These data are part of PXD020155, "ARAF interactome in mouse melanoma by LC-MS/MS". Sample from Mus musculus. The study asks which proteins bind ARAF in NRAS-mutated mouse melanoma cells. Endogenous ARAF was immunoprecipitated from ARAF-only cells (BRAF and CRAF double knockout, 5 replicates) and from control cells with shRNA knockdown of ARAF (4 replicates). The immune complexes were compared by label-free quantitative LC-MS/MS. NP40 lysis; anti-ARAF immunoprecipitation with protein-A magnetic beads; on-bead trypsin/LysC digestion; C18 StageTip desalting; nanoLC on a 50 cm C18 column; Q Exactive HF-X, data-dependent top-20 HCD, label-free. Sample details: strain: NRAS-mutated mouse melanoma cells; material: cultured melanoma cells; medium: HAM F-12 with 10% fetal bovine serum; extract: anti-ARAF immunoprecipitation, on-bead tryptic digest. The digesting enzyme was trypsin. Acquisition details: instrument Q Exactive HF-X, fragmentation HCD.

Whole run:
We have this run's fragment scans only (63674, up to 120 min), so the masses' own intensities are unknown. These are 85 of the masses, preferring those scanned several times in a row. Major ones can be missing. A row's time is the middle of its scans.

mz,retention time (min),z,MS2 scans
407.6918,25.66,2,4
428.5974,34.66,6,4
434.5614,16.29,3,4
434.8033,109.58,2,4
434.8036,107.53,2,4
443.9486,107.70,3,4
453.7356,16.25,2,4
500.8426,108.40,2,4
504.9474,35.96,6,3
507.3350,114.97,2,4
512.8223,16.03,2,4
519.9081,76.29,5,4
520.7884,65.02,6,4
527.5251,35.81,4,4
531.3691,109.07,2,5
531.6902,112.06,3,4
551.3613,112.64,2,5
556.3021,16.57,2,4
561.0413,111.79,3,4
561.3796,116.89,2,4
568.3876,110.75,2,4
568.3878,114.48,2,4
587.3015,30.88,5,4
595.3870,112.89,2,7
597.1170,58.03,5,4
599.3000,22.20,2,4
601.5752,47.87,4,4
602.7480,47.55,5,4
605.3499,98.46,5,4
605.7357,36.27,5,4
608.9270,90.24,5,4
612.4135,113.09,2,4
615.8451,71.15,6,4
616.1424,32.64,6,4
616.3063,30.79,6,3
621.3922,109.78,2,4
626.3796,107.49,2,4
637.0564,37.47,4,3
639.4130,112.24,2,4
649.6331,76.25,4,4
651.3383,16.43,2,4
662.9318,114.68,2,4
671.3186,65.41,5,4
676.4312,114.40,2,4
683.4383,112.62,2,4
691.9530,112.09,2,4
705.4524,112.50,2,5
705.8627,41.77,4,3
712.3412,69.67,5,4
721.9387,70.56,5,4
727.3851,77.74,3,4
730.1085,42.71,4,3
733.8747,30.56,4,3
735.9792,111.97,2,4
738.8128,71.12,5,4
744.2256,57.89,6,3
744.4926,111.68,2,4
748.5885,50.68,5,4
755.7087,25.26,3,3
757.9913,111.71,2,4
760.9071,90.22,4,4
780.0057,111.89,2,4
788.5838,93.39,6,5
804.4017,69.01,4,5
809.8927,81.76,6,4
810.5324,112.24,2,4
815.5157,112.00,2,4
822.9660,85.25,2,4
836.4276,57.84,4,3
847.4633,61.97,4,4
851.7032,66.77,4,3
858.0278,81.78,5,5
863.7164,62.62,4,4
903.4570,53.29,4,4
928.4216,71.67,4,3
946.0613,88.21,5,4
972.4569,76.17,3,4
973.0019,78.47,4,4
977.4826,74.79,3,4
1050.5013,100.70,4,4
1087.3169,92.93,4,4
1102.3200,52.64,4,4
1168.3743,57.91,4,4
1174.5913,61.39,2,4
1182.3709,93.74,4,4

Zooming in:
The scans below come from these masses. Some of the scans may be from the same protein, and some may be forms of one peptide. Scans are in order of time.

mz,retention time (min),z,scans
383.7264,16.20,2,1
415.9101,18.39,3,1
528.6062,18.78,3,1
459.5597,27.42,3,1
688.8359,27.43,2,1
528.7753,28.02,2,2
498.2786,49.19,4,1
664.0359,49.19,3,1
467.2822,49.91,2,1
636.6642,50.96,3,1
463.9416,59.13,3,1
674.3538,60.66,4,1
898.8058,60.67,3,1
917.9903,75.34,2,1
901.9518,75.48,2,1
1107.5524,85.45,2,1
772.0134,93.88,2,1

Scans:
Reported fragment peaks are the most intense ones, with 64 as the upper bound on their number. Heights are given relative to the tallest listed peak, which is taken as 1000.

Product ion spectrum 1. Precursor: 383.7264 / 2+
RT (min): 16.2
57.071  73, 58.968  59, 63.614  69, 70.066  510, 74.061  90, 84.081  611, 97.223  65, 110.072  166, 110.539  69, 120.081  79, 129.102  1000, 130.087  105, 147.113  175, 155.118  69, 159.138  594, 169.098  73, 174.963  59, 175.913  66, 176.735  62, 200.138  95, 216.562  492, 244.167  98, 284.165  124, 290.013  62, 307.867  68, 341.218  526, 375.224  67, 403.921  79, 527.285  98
Best hit: KAPEPPK, probability 85%
Protein: Mediator of RNA polymerase II transcription subunit 12 (Med12, A2AGH6)
Matched peaks: 70.066 immonium P; 84.081 immonium K-NH3; 129.102 y1-H2O+; 130.087 y1-NH3+; 147.113 y1+; 200.138 b2+; 244.167 y2+; 284.165 y5++; 341.218 y3+

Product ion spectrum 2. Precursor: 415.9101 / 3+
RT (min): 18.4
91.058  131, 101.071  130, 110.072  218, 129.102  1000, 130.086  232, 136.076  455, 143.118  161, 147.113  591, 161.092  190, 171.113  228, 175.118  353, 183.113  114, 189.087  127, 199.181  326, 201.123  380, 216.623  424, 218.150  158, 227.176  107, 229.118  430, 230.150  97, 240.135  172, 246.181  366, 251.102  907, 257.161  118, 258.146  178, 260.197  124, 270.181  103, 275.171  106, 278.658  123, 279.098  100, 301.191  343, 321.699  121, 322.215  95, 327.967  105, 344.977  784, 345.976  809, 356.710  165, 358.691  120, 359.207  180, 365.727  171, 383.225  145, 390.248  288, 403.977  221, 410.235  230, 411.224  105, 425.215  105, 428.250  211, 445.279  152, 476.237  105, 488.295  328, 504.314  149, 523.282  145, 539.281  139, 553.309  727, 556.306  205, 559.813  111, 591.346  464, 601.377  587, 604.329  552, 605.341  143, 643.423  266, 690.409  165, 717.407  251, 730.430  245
Best hit: KEGLQVSTKQK, probability 99%
Protein: Mediator of RNA polymerase II transcription subunit 12 (Med12, A2AGH6)
Matched peaks: 101.071 immonium Q; 129.102 y1-H2O+; 130.086 y1-NH3+; 147.113 y1+; 230.150 a2+; 240.135 b2-H2O+; 257.161 y2-H2O+; 258.146 b2+; 275.171 y2+; 278.658 b5++; 410.235 precursor-NH3+++; 411.224 b4-NH3+; 428.250 b4+; 504.314 y4+; 539.281 b5-NH3+; 556.306 b5+; 591.346 y5+; 690.409 y6+

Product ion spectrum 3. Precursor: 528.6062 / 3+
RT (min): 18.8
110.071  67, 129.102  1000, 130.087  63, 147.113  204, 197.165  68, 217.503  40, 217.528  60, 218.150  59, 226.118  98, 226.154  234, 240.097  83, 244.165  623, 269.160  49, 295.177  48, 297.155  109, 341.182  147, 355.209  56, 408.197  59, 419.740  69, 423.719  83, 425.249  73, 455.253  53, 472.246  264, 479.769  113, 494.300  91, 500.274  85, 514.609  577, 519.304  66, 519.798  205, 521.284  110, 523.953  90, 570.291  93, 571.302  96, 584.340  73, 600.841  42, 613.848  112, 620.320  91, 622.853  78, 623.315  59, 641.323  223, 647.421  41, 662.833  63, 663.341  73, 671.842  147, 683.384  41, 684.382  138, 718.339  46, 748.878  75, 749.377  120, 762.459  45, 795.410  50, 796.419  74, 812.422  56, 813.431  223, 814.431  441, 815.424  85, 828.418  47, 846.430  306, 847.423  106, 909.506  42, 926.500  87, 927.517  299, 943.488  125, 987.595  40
Best hit: TDKPGAAPPSTEERK, probability 90%
Protein: Mediator of RNA polymerase II transcription subunit 12 (Med12, A2AGH6)
Matched peaks: 129.102 y1-H2O+; 130.087 y1-NH3+; 147.113 y1+; 423.719 y7++; 472.246 y8++; 570.291 b6+; 620.320 y12++; 623.315 b7-H2O+; 641.323 b7+; 749.377 y6+; 828.418 y7-H2O+; 846.430 y7+; 943.488 y8+

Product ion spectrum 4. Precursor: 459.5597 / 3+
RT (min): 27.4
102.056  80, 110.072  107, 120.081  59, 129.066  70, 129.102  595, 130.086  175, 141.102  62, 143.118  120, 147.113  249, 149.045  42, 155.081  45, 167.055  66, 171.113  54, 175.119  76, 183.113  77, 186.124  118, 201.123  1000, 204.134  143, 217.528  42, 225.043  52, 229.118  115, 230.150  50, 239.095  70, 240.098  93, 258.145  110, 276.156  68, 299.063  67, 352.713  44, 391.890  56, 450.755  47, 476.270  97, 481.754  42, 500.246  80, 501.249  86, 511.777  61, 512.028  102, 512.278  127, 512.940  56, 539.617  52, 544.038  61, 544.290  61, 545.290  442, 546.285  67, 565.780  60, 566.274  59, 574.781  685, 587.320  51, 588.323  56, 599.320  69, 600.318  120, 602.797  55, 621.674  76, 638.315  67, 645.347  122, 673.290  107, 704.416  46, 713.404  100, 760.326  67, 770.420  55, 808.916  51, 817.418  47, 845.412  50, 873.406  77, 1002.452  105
Best hit: DLGERQSDSLEK, probability 90%
Protein: Mediator of RNA polymerase II transcription subunit 12 (Med12, A2AGH6)
Matched peaks: 102.056 immonium E; 129.102 y1-H2O+; 130.086 y1-NH3+; 147.113 y1+; 201.123 a2+; 229.118 b2+; 258.145 a3+; 276.156 y2+; 476.270 y4+; 565.780 y10-H2O++; 574.781 y10++

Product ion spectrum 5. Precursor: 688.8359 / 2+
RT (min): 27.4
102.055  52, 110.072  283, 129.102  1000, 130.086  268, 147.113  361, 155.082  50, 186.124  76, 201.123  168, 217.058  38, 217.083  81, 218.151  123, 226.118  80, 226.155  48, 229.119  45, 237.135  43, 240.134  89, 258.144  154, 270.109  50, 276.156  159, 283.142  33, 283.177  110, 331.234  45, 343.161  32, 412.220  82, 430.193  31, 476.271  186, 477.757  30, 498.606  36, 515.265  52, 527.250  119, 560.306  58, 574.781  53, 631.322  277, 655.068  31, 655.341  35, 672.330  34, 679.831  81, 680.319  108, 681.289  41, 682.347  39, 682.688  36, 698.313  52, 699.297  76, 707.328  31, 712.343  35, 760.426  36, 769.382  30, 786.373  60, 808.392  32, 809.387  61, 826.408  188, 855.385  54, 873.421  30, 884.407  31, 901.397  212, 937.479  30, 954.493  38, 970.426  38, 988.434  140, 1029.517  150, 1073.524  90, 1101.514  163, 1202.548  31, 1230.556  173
Same neutral mass as scan 4, at another charge and at about the same time. Recurring here: scan 4's b2+, y1+, y2+, y4+ and y10++.
Best hit: DLGERQSDSLEK, probability 99%
Protein: Mediator of RNA polymerase II transcription subunit 12 (Med12, A2AGH6)
Matched peaks: 102.055 immonium E; 129.102 y1-H2O+; 130.086 y1-NH3+; 147.113 y1+; 201.123 a2+; 229.119 b2+; 258.144 a3+; 276.156 y2+; 476.271 y4+; 574.781 y10++; 631.322 y11++; 679.831 precursor-H2O++; 680.319 precursor-NH3++; 786.373 b7+; 901.397 b8+; 970.426 b9-H2O+; 988.434 b9+; 1073.524 y9-H2O+; 1101.514 b10+; 1230.556 b11+

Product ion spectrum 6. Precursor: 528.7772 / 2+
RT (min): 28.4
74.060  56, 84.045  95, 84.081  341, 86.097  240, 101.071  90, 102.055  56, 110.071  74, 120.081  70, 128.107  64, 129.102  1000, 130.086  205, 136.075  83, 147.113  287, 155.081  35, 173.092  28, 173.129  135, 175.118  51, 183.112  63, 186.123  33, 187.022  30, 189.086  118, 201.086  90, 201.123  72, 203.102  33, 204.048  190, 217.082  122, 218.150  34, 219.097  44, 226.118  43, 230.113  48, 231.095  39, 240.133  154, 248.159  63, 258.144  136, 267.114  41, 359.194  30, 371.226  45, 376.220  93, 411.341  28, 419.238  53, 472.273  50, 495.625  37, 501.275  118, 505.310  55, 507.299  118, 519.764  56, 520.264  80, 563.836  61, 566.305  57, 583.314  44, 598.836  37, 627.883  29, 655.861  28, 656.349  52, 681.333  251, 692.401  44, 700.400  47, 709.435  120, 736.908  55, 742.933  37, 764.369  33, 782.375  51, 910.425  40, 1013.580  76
Best hit: RYVFDTQK, probability 95%
Protein: Selenocysteine-specific elongation factor (Eefsec, Q9JHW4)
Matched peaks: 74.060 immonium T; 84.045 immonium Q-NH3; 84.081 immonium K-NH3; 101.071 immonium Q; 120.081 immonium F; 129.102 y1-H2O+; 130.086 y1-NH3+; 136.075 immonium Y; 147.113 y1+; 258.144 y2-NH3+; 359.194 y3-NH3+; 376.220 y3+; 419.238 b3+; 519.764 precursor-H2O++; 520.264 precursor-NH3++; 566.305 b4+; 681.333 b5+; 764.369 b6-H2O+; 782.375 b6+; 910.425 b7+

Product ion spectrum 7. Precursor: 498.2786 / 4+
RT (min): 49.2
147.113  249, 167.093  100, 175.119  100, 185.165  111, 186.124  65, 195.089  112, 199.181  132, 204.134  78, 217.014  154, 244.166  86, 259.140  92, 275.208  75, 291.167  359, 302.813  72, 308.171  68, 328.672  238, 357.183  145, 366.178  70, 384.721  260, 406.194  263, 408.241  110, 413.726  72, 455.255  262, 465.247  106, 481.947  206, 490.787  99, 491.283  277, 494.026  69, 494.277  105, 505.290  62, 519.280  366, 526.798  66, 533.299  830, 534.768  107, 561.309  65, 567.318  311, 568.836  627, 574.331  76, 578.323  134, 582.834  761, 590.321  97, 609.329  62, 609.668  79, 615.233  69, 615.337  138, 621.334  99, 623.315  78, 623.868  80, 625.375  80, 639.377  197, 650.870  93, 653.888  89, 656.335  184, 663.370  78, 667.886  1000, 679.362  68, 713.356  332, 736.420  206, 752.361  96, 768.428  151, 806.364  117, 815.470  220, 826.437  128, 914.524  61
Best hit: [+42.0106]-AGRRVNVNVGVLGHIDSGK, probability 99%
Protein: Selenocysteine-specific elongation factor (Eefsec, Q9JHW4)
Matched peaks: 147.113 y1+; 186.124 y2-H2O+; 195.089 y4-NH3++; 204.134 y2+; 291.167 y3+; 308.171 internal-LGH; 328.672 y6++; 357.183 y7++; 366.178 internal-HID; 406.194 y4+; 413.726 y8++; 455.255 b8++; 491.283 b14+++; 494.026 precursor-NH3++++; 494.277 precursor-NH3++++ M+1; 519.280 y5+; 533.299 b10++; 567.318 b16+++; 582.834 b11++; 615.337 b18+++; 639.377 b12++; 656.335 y6+; 667.886 b13++; 679.362 b6-NH3+; 713.356 y7+; 736.420 b14++; 826.437 y8+

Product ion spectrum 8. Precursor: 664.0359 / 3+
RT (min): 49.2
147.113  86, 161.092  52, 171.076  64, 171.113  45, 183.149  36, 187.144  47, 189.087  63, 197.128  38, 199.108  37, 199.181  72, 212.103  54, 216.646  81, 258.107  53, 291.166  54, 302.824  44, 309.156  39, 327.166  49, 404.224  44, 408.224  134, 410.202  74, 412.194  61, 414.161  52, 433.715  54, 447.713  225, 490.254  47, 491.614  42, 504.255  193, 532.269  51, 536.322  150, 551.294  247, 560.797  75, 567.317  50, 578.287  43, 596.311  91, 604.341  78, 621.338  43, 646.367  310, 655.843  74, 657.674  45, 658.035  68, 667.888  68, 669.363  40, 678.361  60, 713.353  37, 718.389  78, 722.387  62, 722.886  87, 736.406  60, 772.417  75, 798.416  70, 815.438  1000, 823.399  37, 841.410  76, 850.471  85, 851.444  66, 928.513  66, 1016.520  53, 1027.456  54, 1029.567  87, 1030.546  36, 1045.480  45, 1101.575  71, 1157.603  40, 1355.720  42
The same neutral mass as scan 7, in a different charge state and at about the same time. Shared peaks include scan 7's b13++, y1+, y3+ and y7+.
Best hit: [+42.0106]-AGRRVNVNVGVLGHIDSGK, probability 90%
Protein: Selenocysteine-specific elongation factor (Eefsec, Q9JHW4)
Matched peaks: 147.113 y1+; 171.076 b2+; 291.166 y3+; 658.035 precursor-H2O+++; 667.888 b13++; 713.353 y7+; 850.471 b16++

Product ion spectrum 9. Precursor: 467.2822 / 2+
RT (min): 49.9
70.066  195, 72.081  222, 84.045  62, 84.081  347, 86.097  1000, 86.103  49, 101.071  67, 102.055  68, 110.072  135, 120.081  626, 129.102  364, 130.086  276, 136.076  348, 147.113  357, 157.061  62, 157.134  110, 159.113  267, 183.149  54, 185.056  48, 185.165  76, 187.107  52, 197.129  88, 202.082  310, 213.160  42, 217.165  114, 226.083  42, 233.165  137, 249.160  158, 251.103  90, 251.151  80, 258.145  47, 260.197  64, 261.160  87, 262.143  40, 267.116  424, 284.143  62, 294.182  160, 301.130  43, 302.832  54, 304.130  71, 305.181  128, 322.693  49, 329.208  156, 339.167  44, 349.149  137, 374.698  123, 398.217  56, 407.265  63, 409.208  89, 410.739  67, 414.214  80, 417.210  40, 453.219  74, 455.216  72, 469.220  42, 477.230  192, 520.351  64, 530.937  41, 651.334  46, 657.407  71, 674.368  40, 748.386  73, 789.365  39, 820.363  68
Best hit: LYHLFLK, probability 95%
Protein: Succinate--CoA ligase [GDP-forming] subunit beta, mitochondrial (Suclg2, Q9Z2I8)
Matched peaks: 84.081 immonium K-NH3; 86.097 immonium L/I; 110.072 immonium H; 120.081 immonium F; 129.102 y1-H2O+; 130.086 y1-NH3+; 136.076 immonium Y; 147.113 y1+; 233.165 internal-LF-CO; 249.160 a2+; 251.151 internal-HL; 260.197 y2+; 261.160 internal-LF; 301.130 internal-YH; 329.208 y5++; 398.217 internal-HLF; 407.265 y3+; 410.739 y6++; 414.214 b3+; 520.351 y4+; 657.407 y5+; 674.368 b5+

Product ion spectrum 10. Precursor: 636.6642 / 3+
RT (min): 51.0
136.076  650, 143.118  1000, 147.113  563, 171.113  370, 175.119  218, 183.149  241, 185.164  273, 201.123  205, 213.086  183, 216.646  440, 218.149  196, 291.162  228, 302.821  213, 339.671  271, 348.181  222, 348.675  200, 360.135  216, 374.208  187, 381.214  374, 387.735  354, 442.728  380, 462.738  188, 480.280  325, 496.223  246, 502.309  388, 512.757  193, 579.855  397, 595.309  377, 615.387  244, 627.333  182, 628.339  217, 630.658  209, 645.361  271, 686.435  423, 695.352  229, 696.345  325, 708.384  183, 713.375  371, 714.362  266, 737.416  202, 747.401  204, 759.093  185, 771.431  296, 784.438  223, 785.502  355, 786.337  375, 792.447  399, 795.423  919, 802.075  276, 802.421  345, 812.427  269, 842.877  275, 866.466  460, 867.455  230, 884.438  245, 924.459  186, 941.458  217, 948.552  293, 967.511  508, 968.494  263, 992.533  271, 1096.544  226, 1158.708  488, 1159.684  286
Best hit: QGGRNISVETASLDVYAK, probability 99%
Protein: Mediator of RNA polymerase II transcription subunit 12 (Med12, A2AGH6)
Matched peaks: 136.076 immonium Y; 147.113 y1+; 201.123 y2-NH3+; 218.149 y2+; 348.181 b7-H2O++; 348.675 b7-NH3++; 381.214 y3+; 462.738 b9-NH3++; 480.280 y4+; 496.223 b5-NH3+; 512.757 b10-H2O++; 595.309 y5+; 630.658 precursor-H2O+++; 695.352 b7-H2O+; 696.345 b7-NH3+; 708.384 y6+; 713.375 b7+; 784.438 a8+; 795.423 y7+; 812.427 b8+; 866.466 y8+; 924.459 b9-NH3+; 967.511 y9+; 1096.544 y10+

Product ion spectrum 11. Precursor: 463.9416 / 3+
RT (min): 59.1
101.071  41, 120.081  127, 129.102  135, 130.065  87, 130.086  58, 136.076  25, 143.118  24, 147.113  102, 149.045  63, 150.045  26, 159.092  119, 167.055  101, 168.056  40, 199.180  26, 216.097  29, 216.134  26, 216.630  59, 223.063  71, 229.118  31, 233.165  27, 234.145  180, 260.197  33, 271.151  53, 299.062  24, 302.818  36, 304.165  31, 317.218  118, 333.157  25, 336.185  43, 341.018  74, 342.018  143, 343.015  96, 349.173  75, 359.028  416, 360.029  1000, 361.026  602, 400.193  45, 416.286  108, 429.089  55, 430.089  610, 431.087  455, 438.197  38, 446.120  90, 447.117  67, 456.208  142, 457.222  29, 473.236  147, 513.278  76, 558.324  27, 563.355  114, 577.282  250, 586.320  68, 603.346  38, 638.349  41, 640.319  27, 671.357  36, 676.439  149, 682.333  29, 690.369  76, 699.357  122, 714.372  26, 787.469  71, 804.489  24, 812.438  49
Best hit: KETNIQLFVGLK, probability 99%
Protein: Selenocysteine-specific elongation factor (Eefsec, Q9JHW4)
Matched peaks: 101.071 immonium Q; 120.081 immonium F; 129.102 y1-H2O+; 130.086 y1-NH3+; 147.113 y1+; 260.197 y2+; 317.218 y3+; 416.286 y4+; 456.208 b4-NH3+; 473.236 b4+; 558.324 y10-NH3++; 563.355 y5+; 586.320 b5+; 676.439 y6+; 714.372 b6+; 787.469 y7-NH3+
Probably co-isolated: NERLWLLDDSK/3 at m/z 463.58, with 234.145 y2+; 349.173 y3+; 400.193 b3+; 513.278 b4+; 577.282 y5+; 690.369 y6+; 699.357 b5+; 812.438 b6+

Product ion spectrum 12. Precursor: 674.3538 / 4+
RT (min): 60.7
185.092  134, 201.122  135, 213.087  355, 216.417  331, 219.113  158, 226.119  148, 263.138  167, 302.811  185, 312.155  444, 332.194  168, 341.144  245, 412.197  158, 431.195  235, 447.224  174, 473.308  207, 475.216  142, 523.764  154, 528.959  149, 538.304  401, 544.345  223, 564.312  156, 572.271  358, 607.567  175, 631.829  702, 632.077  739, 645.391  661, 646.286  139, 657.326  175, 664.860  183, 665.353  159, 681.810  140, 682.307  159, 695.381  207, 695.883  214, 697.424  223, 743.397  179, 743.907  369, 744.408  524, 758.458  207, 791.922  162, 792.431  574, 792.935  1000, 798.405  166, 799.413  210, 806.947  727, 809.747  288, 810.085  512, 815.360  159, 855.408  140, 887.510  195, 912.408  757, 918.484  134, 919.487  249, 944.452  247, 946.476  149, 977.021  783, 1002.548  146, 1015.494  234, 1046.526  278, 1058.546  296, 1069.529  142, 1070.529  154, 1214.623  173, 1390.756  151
Best hit: LGPPDVYPQDPKQKEDELTALNVK, probability 90%
Protein: Mediator of RNA polymerase II transcription subunit 12 (Med12, A2AGH6)
Matched peaks: 312.155 internal-PDV; 341.144 internal-PQD; 473.308 y4+; 475.216 internal-PDVY; 538.304 y14+++; 544.345 y5+; 572.271 internal-PPDVY; 607.567 y21++++; 631.829 y22++++; 632.077 y22++++ M+1; 645.391 y6+; 806.947 y14++; 809.747 y21+++; 810.085 y21+++ M+1; 887.510 y8+; 919.487 y16-H2O++; 977.021 y17++; 1002.548 y9+; 1058.546 y18++

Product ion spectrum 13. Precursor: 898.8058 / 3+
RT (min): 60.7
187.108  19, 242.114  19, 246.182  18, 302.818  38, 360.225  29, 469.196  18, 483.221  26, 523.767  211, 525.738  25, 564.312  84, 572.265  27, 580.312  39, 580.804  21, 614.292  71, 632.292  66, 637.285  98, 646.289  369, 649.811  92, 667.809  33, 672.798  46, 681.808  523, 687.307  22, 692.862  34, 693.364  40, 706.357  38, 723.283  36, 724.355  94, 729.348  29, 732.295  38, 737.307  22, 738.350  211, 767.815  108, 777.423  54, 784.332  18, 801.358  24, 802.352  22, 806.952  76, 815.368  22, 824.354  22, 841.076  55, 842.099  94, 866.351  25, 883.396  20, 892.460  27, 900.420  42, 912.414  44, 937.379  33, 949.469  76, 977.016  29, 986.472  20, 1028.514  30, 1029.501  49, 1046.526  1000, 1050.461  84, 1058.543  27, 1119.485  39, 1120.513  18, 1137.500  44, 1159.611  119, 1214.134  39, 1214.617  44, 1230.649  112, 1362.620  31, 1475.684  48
The same neutral mass as scan 12, in a different charge state and at about the same time. Shared peaks include that scan's y14++, y17++ and y18++.
Best hit: LGPPDVYPQDPKQKEDELTALNVK, probability 90%
Protein: Mediator of RNA polymerase II transcription subunit 12 (Med12, A2AGH6)
Matched peaks: 246.182 y2+; 360.225 y3+; 724.355 b7-H2O+; 806.952 y14++; 842.099 y22+++; 949.469 b9-H2O+; 977.016 y17++; 1058.543 y18++; 1214.134 y21++

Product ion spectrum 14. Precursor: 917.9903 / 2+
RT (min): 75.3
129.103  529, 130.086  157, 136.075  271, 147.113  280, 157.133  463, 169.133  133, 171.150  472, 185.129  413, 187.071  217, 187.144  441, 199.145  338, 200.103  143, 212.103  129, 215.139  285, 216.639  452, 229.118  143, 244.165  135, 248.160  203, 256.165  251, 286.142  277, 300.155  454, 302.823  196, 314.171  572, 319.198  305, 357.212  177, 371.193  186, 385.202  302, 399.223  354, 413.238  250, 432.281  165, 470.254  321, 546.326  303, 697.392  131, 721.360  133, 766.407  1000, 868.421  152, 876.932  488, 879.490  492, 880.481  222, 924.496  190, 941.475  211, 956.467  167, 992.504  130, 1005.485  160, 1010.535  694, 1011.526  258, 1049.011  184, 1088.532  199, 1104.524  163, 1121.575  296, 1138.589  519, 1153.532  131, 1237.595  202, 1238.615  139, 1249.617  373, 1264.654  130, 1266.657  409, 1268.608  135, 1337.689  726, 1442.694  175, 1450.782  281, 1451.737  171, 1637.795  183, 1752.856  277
Best hit: VVGELAQQMIGYNLATK, probability 99%
Protein: Succinate--CoA ligase [GDP-forming] subunit beta, mitochondrial (Suclg2, Q9Z2I8)
Matched peaks: 129.103 y1-H2O+; 130.086 y1-NH3+; 136.075 immonium Y; 147.113 y1+; 157.133 internal-LA-CO; 171.150 a2+; 185.129 internal-LA; 187.071 internal-GE; 199.145 b2+; 200.103 internal-AQ; 248.160 y2+; 256.165 b3+; 286.142 internal-VGE; 300.155 internal-GEL; 314.171 internal-ELA; 319.198 y3+; 357.212 a4+; 371.193 internal-GELA; 385.202 b4+; 399.223 internal-VGEL; 432.281 y4+; 546.326 y5+; 697.392 b7+; 766.407 y7+; 879.490 y8+; 992.504 y9-H2O+; 1010.535 y9+; 1121.575 y10-NH3+; 1138.589 y10+; 1249.617 y11-NH3+; 1266.657 y11+; 1337.689 y12+; 1450.782 y13+

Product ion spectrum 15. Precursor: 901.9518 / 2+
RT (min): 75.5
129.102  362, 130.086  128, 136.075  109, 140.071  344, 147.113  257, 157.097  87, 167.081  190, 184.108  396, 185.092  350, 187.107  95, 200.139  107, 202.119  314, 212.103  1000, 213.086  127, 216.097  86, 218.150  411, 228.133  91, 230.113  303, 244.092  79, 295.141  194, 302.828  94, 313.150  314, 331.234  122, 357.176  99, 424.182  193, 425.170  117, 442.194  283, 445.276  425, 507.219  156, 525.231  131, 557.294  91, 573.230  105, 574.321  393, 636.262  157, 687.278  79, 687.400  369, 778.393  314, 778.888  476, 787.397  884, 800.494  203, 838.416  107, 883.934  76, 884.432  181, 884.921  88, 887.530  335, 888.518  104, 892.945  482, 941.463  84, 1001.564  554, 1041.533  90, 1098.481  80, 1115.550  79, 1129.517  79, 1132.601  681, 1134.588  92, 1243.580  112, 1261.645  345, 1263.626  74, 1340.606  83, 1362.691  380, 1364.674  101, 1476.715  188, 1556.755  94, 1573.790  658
Best hit: QTPNTEMNSLLENIAK, probability 99%
Protein: Mediator of RNA polymerase II transcription subunit 12 (Med12, A2AGH6)
Matched peaks: 129.102 y1-H2O+; 130.086 y1-NH3+; 147.113 y1+; 200.139 y2-H2O+; 202.119 a2+; 212.103 b2-H2O+; 213.086 b2-NH3+; 216.097 internal-NT; 218.150 y2+; 228.133 internal-NI; 230.113 b2+; 244.092 internal-EN; 295.141 internal-TPN-H2O; 313.150 internal-TPN; 331.234 y3+; 357.176 internal-LEN; 424.182 b4-NH3+; 442.194 internal-PNTE; 445.276 y4+; 525.231 b5-NH3+; 557.294 y5-NH3+; 573.230 internal-PNTEM; 574.321 y5+; 687.278 internal-PNTEMN; 687.400 y6+; 778.393 y14-H2O++; 778.888 y14-NH3++; 787.397 y14++; 800.494 y7+; 892.945 precursor-H2O++; 1001.564 y9+; 1098.481 b10-H2O+; 1132.601 y10+; 1261.645 y11+; 1340.606 b12-H2O+; 1362.691 y12+; 1556.755 y14-NH3+; 1573.790 y14+

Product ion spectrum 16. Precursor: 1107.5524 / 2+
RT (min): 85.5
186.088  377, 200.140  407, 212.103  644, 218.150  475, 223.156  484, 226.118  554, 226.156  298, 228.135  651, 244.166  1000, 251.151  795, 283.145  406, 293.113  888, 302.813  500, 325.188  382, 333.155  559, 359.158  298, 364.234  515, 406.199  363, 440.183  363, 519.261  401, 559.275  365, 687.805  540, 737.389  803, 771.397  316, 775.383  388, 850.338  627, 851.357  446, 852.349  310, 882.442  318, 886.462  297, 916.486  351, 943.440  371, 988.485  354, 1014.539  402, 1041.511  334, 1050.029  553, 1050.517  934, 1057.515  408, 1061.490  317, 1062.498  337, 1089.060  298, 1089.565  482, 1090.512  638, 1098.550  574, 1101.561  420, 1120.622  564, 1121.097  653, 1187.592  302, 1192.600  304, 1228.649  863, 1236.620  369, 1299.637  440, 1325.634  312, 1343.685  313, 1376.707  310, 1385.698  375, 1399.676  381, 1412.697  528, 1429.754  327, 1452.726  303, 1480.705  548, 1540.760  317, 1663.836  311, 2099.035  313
Best hit: unassigned

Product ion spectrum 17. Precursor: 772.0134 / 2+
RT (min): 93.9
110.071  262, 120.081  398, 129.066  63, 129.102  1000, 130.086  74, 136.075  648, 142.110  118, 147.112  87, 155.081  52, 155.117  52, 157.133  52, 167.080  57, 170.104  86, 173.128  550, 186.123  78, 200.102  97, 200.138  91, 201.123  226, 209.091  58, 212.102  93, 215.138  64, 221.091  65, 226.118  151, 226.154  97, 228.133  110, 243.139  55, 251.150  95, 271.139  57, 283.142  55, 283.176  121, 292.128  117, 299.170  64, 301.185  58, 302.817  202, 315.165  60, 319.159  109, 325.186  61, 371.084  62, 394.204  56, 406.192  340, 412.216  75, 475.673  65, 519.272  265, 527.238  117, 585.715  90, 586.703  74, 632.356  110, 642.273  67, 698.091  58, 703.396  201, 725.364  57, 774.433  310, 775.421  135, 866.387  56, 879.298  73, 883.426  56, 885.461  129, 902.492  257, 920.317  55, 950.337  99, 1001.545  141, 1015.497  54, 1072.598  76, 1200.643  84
Best hit: unidentified

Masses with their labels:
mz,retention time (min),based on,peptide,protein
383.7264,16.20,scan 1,KAPEPPK,Med12
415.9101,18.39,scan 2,KEGLQVSTKQK,Med12
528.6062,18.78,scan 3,TDKPGAAPPSTEERK,Med12
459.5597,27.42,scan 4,DLGERQSDSLEK,Med12
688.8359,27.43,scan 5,DLGERQSDSLEK,Med12
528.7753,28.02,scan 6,RYVFDTQK,Eefsec
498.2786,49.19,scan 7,[+42.0106]-AGRRVNVNVGVLGHIDSGK,Eefsec
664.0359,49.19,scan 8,[+42.0106]-AGRRVNVNVGVLGHIDSGK,Eefsec
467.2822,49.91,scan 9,LYHLFLK,Suclg2
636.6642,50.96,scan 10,QGGRNISVETASLDVYAK,Med12
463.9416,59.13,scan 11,KETNIQLFVGLK,Eefsec
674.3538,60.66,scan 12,LGPPDVYPQDPKQKEDELTALNVK,Med12
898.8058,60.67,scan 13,LGPPDVYPQDPKQKEDELTALNVK,Med12
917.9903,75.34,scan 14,VVGELAQQMIGYNLATK,Suclg2
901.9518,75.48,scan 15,QTPNTEMNSLLENIAK,Med12
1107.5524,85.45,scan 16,unknown,-
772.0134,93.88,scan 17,unknown,-

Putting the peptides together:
- Scans 1, 2, 3, 4, 5, 10, 12, 13 and 15: 7 peptides of Mediator of RNA polymerase II transcription subunit 12 (Med12, A2AGH6). These scans cover residues 19-42, 1264-1281, 1370-1385, 1624-1635, 1675-1685 and 1764-1785 of its 2190 residues.
- Scans 6, 7, 8 and 11: 3 peptides of Selenocysteine-specific elongation factor (Eefsec, Q9JHW4). These scans cover residues 2-20, 483-494 and 570-577 of its 583 residues.
- Scans 9 and 14: 2 peptides of Succinate--CoA ligase [GDP-forming] subunit beta, mitochondrial (Suclg2, Q9Z2I8). These scans cover residues 113-129 and 229-235 of its 433 residues.